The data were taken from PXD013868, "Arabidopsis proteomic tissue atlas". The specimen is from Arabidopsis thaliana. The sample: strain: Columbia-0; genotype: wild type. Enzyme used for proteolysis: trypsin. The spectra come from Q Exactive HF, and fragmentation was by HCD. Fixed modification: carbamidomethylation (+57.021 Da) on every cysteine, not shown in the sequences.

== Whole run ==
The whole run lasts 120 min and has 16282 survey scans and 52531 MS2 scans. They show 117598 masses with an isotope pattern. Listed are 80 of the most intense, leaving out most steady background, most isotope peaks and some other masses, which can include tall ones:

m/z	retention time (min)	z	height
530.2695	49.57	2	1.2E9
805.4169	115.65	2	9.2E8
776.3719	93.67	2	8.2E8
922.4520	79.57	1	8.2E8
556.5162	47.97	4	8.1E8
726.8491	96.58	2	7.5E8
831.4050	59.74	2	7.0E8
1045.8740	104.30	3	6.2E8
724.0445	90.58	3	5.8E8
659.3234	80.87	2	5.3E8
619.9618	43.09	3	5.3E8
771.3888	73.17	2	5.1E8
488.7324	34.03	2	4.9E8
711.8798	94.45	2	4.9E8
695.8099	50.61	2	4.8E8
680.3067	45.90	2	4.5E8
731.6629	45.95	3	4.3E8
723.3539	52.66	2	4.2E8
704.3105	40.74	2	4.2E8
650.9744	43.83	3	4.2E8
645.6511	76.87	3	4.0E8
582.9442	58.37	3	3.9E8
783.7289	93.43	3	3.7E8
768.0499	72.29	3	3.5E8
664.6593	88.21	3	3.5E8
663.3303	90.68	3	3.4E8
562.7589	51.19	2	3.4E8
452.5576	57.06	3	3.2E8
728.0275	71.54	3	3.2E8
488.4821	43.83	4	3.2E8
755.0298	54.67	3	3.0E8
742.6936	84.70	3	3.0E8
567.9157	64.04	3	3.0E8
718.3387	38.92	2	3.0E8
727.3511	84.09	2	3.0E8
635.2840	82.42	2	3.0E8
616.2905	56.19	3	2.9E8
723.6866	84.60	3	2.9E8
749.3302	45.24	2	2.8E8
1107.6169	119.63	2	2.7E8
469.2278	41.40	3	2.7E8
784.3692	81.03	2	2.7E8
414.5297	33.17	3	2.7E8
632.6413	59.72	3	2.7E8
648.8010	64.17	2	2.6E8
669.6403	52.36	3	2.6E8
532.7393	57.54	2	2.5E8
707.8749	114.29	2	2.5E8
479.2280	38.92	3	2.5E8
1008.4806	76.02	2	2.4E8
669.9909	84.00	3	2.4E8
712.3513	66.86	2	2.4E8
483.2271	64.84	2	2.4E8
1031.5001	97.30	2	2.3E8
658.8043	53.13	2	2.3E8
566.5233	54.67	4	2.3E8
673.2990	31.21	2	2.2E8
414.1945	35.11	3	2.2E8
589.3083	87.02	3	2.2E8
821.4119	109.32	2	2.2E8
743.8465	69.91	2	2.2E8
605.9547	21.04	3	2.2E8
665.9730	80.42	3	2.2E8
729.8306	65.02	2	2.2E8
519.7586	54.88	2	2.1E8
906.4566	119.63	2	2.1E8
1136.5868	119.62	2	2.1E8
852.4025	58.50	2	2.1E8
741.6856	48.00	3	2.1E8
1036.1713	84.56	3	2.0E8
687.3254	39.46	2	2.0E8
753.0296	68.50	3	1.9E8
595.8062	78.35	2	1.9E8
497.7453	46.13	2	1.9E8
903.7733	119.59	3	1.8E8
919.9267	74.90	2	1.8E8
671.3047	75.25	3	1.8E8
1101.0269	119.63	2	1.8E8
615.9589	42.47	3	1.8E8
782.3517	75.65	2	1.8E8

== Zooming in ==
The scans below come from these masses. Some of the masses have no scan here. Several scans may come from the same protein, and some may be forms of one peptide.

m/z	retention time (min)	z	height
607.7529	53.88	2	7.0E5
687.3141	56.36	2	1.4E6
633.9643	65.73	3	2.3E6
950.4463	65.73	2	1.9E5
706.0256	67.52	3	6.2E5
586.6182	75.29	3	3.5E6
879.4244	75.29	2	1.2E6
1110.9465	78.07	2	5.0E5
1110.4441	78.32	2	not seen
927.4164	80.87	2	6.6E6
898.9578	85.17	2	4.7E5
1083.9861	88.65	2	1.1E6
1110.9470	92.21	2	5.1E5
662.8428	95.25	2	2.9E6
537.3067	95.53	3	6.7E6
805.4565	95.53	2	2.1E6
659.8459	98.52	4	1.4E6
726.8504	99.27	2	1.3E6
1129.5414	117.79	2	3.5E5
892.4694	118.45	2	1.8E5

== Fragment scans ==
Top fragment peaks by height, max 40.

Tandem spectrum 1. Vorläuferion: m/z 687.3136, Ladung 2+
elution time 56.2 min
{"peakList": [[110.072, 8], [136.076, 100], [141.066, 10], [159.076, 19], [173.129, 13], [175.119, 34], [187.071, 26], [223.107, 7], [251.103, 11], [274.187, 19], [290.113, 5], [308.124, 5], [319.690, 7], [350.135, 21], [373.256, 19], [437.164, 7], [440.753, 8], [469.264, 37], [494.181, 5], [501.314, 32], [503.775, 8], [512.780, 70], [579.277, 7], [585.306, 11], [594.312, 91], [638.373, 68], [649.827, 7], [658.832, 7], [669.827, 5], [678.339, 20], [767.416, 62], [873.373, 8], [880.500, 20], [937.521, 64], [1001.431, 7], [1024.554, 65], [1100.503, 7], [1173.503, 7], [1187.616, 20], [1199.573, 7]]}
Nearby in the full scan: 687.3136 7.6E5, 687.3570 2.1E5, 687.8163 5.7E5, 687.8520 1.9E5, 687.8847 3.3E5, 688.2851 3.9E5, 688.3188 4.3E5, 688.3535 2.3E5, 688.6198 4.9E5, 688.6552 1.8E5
Possible peptides: {"EKYTGSEESSTR": "low, 60%"}
Source protein: Uncharacterized protein (AN1_LOCUS16748, A0A654FKH4), if the peptide is right
Fragment assignments: {"175.12": "y1 +R", "579.28": "b5", "136.08": "immonium Y"}

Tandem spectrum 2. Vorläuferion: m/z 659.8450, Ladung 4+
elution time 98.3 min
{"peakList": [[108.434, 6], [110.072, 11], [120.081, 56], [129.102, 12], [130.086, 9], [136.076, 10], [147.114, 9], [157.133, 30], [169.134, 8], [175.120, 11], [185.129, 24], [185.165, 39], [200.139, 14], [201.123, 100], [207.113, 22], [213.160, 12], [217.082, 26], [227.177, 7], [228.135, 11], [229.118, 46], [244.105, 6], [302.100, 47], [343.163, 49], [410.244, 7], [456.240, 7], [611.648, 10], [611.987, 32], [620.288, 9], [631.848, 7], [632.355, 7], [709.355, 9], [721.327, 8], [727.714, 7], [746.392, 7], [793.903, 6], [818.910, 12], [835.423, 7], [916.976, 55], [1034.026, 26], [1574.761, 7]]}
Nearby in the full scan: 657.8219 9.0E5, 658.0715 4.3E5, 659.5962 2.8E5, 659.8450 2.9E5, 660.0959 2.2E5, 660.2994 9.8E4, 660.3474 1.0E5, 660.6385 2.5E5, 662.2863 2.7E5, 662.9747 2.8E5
Possible peptides: {"DLNLLSFPVMQDHHHHALELLR via the M+1 peak": "high, 90%"}
Source protein: Dof zinc finger protein DOF3.7 (DOF3.7, Q43385)
Fragment assignments: {"175.12": "y1 +R", "631.85": "y10^2", "818.91": "y13^2 +MQD", "916.98": "y15^2 +PV", "611.65": "y15^3", "1034.03": "y17^2 +SF", "229.12": "b2 +DL", "343.16": "b3 +N", "456.24": "b4 +L", "201.12": "a2", "157.13": "int AL-CO", "185.13": "int AL", "200.14": "int LN-CO", "227.18": "int LL", "228.14": "int LN", "110.07": "immonium H", "120.08": "immonium F", "611.99": "y15^3 iso1"}

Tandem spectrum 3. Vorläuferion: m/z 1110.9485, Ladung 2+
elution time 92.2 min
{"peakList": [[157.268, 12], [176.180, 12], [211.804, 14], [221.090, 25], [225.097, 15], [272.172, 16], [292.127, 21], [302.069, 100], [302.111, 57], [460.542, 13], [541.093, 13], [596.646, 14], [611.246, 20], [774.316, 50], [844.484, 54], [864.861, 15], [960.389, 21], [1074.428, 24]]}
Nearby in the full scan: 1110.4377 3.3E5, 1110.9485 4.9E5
Possible peptides: {"SHGNNTYWNGM[+15.9949]FSNTGGSSW via the M+1 peak": "moderate, 80%", "SHGNNTYWNGMFSNTGGSSW[+15.9949] via the M+1 peak": "very low, 10%"}
Too few site-determining ions to place the modification firmly.
Source protein: Dof zinc finger protein DOF3.7 (DOF3.7, Q43385)
Fragment assignments (first sequence): {"292.13": "y2 +SW", "225.10": "b2 +SH", "611.25": "b6", "774.32": "b7 +Y", "960.39": "b8 +W", "1074.43": "b9 +N"}

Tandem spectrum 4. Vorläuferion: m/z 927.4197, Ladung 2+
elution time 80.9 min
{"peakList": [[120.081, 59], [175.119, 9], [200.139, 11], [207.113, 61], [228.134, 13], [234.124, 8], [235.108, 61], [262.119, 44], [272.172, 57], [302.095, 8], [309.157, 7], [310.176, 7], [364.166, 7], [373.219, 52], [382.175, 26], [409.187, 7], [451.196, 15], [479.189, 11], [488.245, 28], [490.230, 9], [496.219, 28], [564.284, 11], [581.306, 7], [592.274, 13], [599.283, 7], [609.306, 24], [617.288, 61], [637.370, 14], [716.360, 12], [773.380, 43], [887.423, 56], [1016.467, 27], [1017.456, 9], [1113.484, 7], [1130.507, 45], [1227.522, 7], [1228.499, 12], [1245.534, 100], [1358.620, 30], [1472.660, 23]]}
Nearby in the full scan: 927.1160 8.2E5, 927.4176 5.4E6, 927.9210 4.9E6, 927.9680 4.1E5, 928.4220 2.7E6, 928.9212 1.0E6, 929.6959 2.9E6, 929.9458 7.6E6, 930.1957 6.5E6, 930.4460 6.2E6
Possible peptides: {"SFFNLDNENGVEDTPR": "very high, 99%"}
Source protein: K(+) efflux antiporter 4 (KEA4, Q9ZUN3)
Fragment assignments: {"175.12": "y1 +R", "272.17": "y2 +P", "373.22": "y3 +T", "488.25": "y4 +D", "617.29": "y5 +E", "716.36": "y6 +V", "773.38": "y7 +G", "887.42": "y8 +N", "1016.47": "y9 +E", "1130.51": "y10 +N", "1245.53": "y11 +D", "1358.62": "y12 +L", "1472.66": "y13 +N", "235.11": "b2 +SF", "382.18": "b3 +F", "496.22": "b4 +N", "609.31": "b5 +L", "599.28": "y5-H2O", "1113.48": "y10-NH3", "1227.52": "y11-H2O", "1228.50": "y11-NH3", "364.17": "b3-H2O", "479.19": "b4-NH3", "592.27": "b5-NH3", "207.11": "a2", "581.31": "a5", "200.14": "int NL-CO", "228.13": "int NL", "234.12": "int FN-CO", "262.12": "int FN", "409.19": "int FFN", "490.23": "int FNLD", "120.08": "immonium F"}

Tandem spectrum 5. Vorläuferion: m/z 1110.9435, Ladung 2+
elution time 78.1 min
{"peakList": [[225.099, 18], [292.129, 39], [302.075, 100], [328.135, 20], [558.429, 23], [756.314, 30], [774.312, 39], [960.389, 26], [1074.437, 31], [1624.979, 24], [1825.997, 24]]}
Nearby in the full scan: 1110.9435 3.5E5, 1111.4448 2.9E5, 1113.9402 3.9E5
Possible peptides: {"SHGNNTYWNGM[+15.9949]FSNTGGSSW via the M+1 peak": "moderate, 80%", "SHGNNTYWNGM[+15.9949]FSN[+0.9840]TGGSSW": "very low, 5%"}
A deamidated peptide is hard to tell from a heavier isotope of the unmodified one.
Source protein: Dof zinc finger protein DOF3.7 (DOF3.7, Q43385)
Fragment assignments (first sequence): {"292.13": "y2 +SW", "225.10": "b2 +SH", "774.31": "b7", "960.39": "b8 +W", "1074.44": "b9 +N", "756.31": "b7-H2O"}

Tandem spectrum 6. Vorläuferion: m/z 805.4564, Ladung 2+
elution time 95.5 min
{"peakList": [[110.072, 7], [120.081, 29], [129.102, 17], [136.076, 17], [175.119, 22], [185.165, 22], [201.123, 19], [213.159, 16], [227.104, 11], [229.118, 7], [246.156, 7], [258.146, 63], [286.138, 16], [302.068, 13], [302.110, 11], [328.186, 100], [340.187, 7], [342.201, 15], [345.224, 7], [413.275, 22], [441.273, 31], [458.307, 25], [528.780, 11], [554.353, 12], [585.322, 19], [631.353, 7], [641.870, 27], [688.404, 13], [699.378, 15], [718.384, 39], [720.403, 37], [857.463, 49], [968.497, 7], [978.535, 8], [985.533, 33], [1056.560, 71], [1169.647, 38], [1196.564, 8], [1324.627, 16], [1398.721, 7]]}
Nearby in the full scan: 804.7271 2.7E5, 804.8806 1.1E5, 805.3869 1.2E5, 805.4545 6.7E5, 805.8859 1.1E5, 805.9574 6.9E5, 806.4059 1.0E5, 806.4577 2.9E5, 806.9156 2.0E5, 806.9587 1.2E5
Possible peptides: {"LVDILAQHFDIVAR": "very high, 99%"}
Source protein: Adenylosuccinate synthetase, chloroplastic (PURA, Q96529)
Fragment assignments: {"175.12": "y1 +R", "246.16": "y2 +A", "345.22": "y3 +V", "458.31": "y4 +I", "720.40": "y6 +FD", "857.46": "y7 +H", "985.53": "y8 +Q", "1056.56": "y9 +A", "528.78": "y9^2", "1169.65": "y10 +L", "585.32": "y10^2", "641.87": "y11^2 +I", "699.38": "y12^2 +D", "213.16": "b2 +LV", "328.19": "b3 +D", "441.27": "b4 +I", "554.35": "b5 +L", "968.50": "y8-NH3", "185.17": "a2", "413.28": "a4", "201.12": "int DI-CO", "229.12": "int DI", "342.20": "int DIL", "110.07": "immonium H", "120.08": "immonium F"}

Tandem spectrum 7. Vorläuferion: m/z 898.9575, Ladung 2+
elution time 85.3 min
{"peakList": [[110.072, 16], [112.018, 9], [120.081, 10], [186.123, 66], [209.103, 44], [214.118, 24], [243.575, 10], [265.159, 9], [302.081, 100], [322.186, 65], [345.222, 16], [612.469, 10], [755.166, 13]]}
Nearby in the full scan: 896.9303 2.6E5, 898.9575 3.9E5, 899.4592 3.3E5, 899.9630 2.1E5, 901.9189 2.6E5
Possible peptides: {"AHLLFDFHQEVDGLR": "low, 60%"}
Source protein: Adenylosuccinate synthetase, chloroplastic (PURA, Q96529), if the peptide is right
Fragment assignments: {"345.22": "y3 +GLR", "209.10": "b2 +AH", "322.19": "b3 +L", "110.07": "immonium H", "120.08": "immonium F"}

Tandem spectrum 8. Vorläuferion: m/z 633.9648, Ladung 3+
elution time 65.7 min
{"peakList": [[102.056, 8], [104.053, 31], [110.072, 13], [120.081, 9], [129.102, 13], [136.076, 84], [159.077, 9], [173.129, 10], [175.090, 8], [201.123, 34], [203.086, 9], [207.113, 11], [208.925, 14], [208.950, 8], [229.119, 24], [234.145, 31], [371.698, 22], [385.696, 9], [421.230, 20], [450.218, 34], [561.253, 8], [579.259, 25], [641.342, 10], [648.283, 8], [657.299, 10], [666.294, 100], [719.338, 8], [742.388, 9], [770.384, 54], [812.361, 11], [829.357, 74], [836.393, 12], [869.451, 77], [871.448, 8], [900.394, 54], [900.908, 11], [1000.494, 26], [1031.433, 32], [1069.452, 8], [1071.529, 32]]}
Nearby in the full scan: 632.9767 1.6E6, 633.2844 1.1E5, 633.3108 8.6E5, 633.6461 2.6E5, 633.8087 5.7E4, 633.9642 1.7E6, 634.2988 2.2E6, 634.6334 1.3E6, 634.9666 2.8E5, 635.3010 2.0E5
Possible peptides: {"VEAYHGLVMAYSESESK": "very high, 99%"}
Source protein: Uncharacterized protein T22P11_180 (T22P11_180, Q9LZ43)
Fragment assignments: {"234.15": "y2 +SK", "450.22": "y4 +SE", "579.26": "y5 +E", "666.29": "y6 +S", "829.36": "y7 +Y", "900.39": "y8 +A", "1031.43": "y9 +M", "719.34": "y13^2", "836.39": "y15^2 +AY", "900.91": "y16^2 +E", "229.12": "b2 +VE", "657.30": "b6", "770.38": "b7 +L", "385.70": "b7^2", "869.45": "b8 +V", "1000.49": "b9 +M", "1071.53": "b10 +A", "129.10": "y1-H2O", "561.25": "y5-H2O", "648.28": "y6-H2O", "201.12": "a2", "742.39": "a7", "175.09": "int MA-CO", "203.09": "int MA", "102.06": "immonium E", "104.05": "immonium M", "110.07": "immonium H", "136.08": "immonium Y"}

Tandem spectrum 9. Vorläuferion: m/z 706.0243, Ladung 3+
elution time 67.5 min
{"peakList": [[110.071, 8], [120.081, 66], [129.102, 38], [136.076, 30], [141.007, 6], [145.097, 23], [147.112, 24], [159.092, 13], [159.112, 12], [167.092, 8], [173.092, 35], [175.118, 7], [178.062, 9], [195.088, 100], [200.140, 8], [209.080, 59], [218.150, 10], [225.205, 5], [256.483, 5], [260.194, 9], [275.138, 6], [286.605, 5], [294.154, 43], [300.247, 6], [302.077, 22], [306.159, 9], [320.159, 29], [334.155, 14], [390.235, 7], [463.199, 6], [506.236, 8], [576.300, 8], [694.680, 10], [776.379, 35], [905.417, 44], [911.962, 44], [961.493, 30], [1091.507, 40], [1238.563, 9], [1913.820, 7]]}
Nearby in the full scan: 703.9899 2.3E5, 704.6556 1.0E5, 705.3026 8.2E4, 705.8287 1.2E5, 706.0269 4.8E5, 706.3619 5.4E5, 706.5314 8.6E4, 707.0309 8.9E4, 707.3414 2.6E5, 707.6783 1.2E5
Possible peptides: unidentified
Several fragments fit a peptide of similar m/z: TAFWEAEGETAKA/2 at m/z 705.83, with b2 173.09, y2 218.15, b3 320.16, y4 390.24, b4 506.24, y6 576.30, y8 776.38, y9 905.42, y10 1091.51, y11 1238.56

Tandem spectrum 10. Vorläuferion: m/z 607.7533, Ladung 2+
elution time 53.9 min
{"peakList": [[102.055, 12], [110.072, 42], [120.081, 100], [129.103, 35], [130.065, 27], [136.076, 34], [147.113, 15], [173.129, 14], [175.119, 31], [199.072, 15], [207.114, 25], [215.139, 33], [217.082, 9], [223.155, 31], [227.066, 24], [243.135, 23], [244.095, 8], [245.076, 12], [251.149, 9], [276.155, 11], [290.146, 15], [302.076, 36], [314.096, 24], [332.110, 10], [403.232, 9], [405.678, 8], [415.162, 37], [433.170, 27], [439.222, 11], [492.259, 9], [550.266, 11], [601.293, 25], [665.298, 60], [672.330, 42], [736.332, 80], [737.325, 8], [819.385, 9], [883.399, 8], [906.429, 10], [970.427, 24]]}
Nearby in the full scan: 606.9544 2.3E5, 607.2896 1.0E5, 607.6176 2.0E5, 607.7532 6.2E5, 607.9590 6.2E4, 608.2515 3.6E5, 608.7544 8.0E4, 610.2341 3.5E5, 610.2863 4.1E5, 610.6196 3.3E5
Possible peptides: {"EDSFADM[+15.9949]IDR": "very high, 99%"}
Source protein: K(+) efflux antiporter 4 (KEA4, Q9ZUN3)
Fragment assignments: {"175.12": "y1 +R", "290.15": "y2 +D", "403.23": "y3 +I", "550.27": "y4 +M[+15.9949]", "665.30": "y5 +D", "736.33": "y6 +A", "883.40": "y7 +F", "970.43": "y8 +S", "245.08": "b2 +ED", "332.11": "b3 +S", "601.29": "y5-CH4SO", "672.33": "y6-CH4SO", "906.43": "y8-CH4SO", "227.07": "b2-H2O", "314.10": "b3-H2O", "102.06": "a1", "217.08": "a2", "120.08": "immonium F"}

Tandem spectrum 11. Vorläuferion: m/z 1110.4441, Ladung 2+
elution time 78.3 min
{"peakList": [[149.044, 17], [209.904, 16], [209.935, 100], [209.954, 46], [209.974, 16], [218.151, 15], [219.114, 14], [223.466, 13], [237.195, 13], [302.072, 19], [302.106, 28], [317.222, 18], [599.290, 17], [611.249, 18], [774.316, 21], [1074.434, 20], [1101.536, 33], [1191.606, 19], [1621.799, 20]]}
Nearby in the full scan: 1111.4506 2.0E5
Possible peptides: {"SHGNNTYWNGM[+15.9949]FSNTGGSSW": "low, 60%"}
Source protein: Dof zinc finger protein DOF3.7 (DOF3.7, Q43385), if the peptide is right
Fragment assignments: {"611.25": "b6", "774.32": "b7 +Y", "1074.43": "b9 +WN"}

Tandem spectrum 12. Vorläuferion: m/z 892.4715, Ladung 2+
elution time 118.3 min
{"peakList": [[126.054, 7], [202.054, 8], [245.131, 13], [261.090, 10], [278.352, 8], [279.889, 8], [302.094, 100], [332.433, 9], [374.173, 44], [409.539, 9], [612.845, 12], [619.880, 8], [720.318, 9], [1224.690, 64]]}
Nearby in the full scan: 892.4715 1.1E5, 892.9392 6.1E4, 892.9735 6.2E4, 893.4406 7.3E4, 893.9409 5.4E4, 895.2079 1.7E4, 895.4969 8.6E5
Possible peptides: {"IMEWPNLSVILDEPK": "low, 60%"}
Source protein: hypothetical protein (AT9943_LOCUS13405, A0A7G2ETE3), if the peptide is right
Fragment assignments: {"1224.69": "y11", "612.85": "y11^2", "245.13": "b2 +IM", "374.17": "b3 +E", "261.09": "int ME"}

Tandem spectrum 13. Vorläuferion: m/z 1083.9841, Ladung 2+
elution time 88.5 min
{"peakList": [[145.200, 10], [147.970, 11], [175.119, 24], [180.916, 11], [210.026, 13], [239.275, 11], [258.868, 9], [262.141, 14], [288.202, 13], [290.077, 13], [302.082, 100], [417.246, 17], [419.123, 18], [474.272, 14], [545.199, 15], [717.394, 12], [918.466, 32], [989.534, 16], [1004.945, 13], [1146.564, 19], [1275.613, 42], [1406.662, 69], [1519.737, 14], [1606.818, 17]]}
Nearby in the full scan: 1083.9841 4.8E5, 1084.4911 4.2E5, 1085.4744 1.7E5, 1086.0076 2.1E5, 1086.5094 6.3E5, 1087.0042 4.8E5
Possible peptides: {"AACEESLMEDINSSNVLER": "high, 90%"}
Source protein: BTB/POZ domain-containing protein At1g21780 (At1g21780, Q9XHZ8)
Fragment assignments: {"175.12": "y1 +R", "417.25": "y3 +LE", "717.39": "y6 +SNV", "918.47": "y8 +NS", "1146.56": "y10 +DI", "1275.61": "y11 +E", "1406.66": "y12 +M", "1519.74": "y13 +L", "419.12": "int CEE"}

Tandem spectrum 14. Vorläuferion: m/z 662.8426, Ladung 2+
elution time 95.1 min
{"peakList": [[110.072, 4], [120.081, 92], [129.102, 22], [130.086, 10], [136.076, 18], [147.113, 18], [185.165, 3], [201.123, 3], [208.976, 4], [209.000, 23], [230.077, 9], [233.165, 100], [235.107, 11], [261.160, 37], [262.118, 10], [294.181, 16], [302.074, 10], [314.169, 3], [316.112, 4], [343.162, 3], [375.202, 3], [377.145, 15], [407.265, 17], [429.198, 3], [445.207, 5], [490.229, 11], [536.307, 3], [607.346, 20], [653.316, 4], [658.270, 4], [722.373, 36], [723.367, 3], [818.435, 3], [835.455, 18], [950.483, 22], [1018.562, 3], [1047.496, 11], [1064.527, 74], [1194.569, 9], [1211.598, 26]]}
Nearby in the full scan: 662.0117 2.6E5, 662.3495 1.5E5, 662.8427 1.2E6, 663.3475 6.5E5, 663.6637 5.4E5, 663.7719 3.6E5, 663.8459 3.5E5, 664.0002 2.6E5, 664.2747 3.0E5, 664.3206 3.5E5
Possible peptides: {"IFNDIDAELFK": "very high, 99%"}
Source protein: Serine/threonine protein phosphatase 2A 57 kDa regulatory subunit B' theta isoform (B'THETA, Q8LF36)
Fragment assignments: {"147.11": "y1 +K", "294.18": "y2 +F", "407.27": "y3 +L", "536.31": "y4 +E", "607.35": "y5 +A", "722.37": "y6 +D", "835.46": "y7 +I", "950.48": "y8 +D", "1064.53": "y9 +N", "1211.60": "y10 +F", "261.16": "b2 +IF", "375.20": "b3 +N", "490.23": "b4 +D", "129.10": "y1-H2O", "130.09": "y1-NH3", "818.44": "y7-NH3", "1047.50": "y9-NH3", "1194.57": "y10-NH3", "233.17": "a2", "230.08": "int ND", "262.12": "int FN", "314.17": "int AEL", "316.11": "int DAE", "343.16": "int NDI", "377.15": "int FND", "429.20": "int IDAE", "120.08": "immonium F"}

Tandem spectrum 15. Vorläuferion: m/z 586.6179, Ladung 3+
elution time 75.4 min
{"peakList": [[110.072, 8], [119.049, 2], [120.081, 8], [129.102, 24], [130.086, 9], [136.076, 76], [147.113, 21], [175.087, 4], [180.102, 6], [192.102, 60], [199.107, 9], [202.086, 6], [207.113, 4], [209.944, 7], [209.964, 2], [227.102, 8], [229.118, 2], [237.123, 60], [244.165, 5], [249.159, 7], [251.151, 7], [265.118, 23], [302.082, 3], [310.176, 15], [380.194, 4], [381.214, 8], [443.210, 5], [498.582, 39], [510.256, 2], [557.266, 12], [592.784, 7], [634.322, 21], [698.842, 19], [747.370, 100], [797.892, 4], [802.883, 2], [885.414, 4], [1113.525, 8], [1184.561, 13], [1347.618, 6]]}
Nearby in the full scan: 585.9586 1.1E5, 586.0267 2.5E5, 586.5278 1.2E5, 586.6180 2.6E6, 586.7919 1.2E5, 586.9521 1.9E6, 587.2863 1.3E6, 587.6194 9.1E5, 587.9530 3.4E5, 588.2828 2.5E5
Possible peptides: {"YTPEMLREEVEAYK": "very high, 99%"}
Source protein: Adenylosuccinate synthetase, chloroplastic (PURA, Q96529)
Fragment assignments: {"147.11": "y1 +K", "310.18": "y2 +Y", "381.21": "y3 +A", "510.26": "y4 +E", "634.32": "y10^2", "698.84": "y11^2 +E", "747.37": "y12^2 +P", "498.58": "y12^3", "797.89": "y13^2 +T", "265.12": "b2 +YT", "129.10": "y1-H2O", "130.09": "y1-NH3", "237.12": "a2", "199.11": "int TP", "227.10": "int PE", "229.12": "int EV", "136.08": "immonium Y"}

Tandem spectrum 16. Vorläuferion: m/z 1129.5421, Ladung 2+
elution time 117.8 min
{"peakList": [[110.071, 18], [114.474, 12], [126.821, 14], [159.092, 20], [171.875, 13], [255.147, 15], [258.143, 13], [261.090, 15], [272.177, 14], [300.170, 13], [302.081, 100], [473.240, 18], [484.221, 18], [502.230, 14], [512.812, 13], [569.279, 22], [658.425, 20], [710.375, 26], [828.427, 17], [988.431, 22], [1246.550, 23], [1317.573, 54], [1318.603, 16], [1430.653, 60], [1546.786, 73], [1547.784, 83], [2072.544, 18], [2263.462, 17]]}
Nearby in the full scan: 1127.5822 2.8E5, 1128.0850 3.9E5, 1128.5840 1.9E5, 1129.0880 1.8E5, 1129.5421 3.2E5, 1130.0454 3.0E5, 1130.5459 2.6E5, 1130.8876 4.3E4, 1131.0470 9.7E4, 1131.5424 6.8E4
Possible peptides: {"WLDSINVIAEESQGFFM[+15.9949]QK": "high, 90%"}
Source protein: Sulfite oxidase (SOX, Q9S850)
Fragment assignments: {"569.28": "y4", "1246.55": "y10", "1317.57": "y11 +A", "1430.65": "y12 +I", "300.17": "b2 +WL", "502.23": "b4 +DS", "828.43": "b7 +INV", "258.14": "y2-NH3", "484.22": "b4-H2O", "272.18": "a2", "159.09": "immonium W"}

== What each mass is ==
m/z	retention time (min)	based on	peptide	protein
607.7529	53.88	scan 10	EDSFADM[+15.9949]IDR	KEA4
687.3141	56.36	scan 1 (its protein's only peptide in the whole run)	EKYTGSEESSTR (uncertain)	Uncharacterized protein (A0A654FKH4), if the peptide is right (rests on one peptide)
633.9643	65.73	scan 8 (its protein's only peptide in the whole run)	VEAYHGLVMAYSESESK	Uncharacterized protein T22P11_180 (Q9LZ43) (rests on one peptide)
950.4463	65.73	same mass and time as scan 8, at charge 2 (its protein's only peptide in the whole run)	VEAYHGLVMAYSESESK	Uncharacterized protein T22P11_180 (Q9LZ43) (rests on one peptide)
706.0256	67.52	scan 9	unknown	-
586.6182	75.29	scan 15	YTPEMLREEVEAYK	PURA
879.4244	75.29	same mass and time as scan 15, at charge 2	YTPEMLREEVEAYK	PURA
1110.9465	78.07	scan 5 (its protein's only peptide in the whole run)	SHGNNTYWNGM[+15.9949]FSNTGGSSW via the M+1 peak (uncertain)	DOF3.7 (rests on one peptide)
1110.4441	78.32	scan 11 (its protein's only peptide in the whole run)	SHGNNTYWNGM[+15.9949]FSNTGGSSW (uncertain)	DOF3.7, if the peptide is right (rests on one peptide)
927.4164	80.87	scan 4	SFFNLDNENGVEDTPR	KEA4
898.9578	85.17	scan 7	AHLLFDFHQEVDGLR (uncertain)	PURA, if the peptide is right
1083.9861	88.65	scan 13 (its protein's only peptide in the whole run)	AACEESLMEDINSSNVLER	At1g21780 (rests on one peptide)
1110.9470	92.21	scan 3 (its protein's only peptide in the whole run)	SHGNNTYWNGM[+15.9949]FSNTGGSSW via the M+1 peak (site uncertain)	DOF3.7 (rests on one peptide)
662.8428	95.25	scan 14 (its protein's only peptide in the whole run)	IFNDIDAELFK	B'THETA (rests on one peptide)
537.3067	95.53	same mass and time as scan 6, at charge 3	LVDILAQHFDIVAR	PURA
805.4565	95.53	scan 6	LVDILAQHFDIVAR	PURA
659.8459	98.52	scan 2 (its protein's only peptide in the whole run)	DLNLLSFPVMQDHHHHALELLR via the M+1 peak	DOF3.7 (rests on one peptide)
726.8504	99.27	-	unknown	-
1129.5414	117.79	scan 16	WLDSINVIAEESQGFFM[+15.9949]QK	SOX
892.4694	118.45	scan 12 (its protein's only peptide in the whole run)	IMEWPNLSVILDEPK (uncertain)	hypothetical protein (A0A7G2ETE3), if the peptide is right (rests on one peptide)

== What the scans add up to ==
- Scans 2, 3 and 5: 2 peptides of Dof zinc finger protein DOF3.7 (DOF3.7, Q43385). These scans cover residues 161-182 and 277-296 of its 296 residues. Scan 11 may belong here too.
- Scans 4 and 10: 2 peptides of K(+) efflux antiporter 4 (KEA4, Q9ZUN3). These scans cover residues 67-76 and 127-142 of its 592 residues.
- Scans 6 and 15: 2 peptides of Adenylosuccinate synthetase, chloroplastic (PURA, Q96529). These scans cover residues 84-97 and 243-256 of its 490 residues. Scan 7 may belong here too.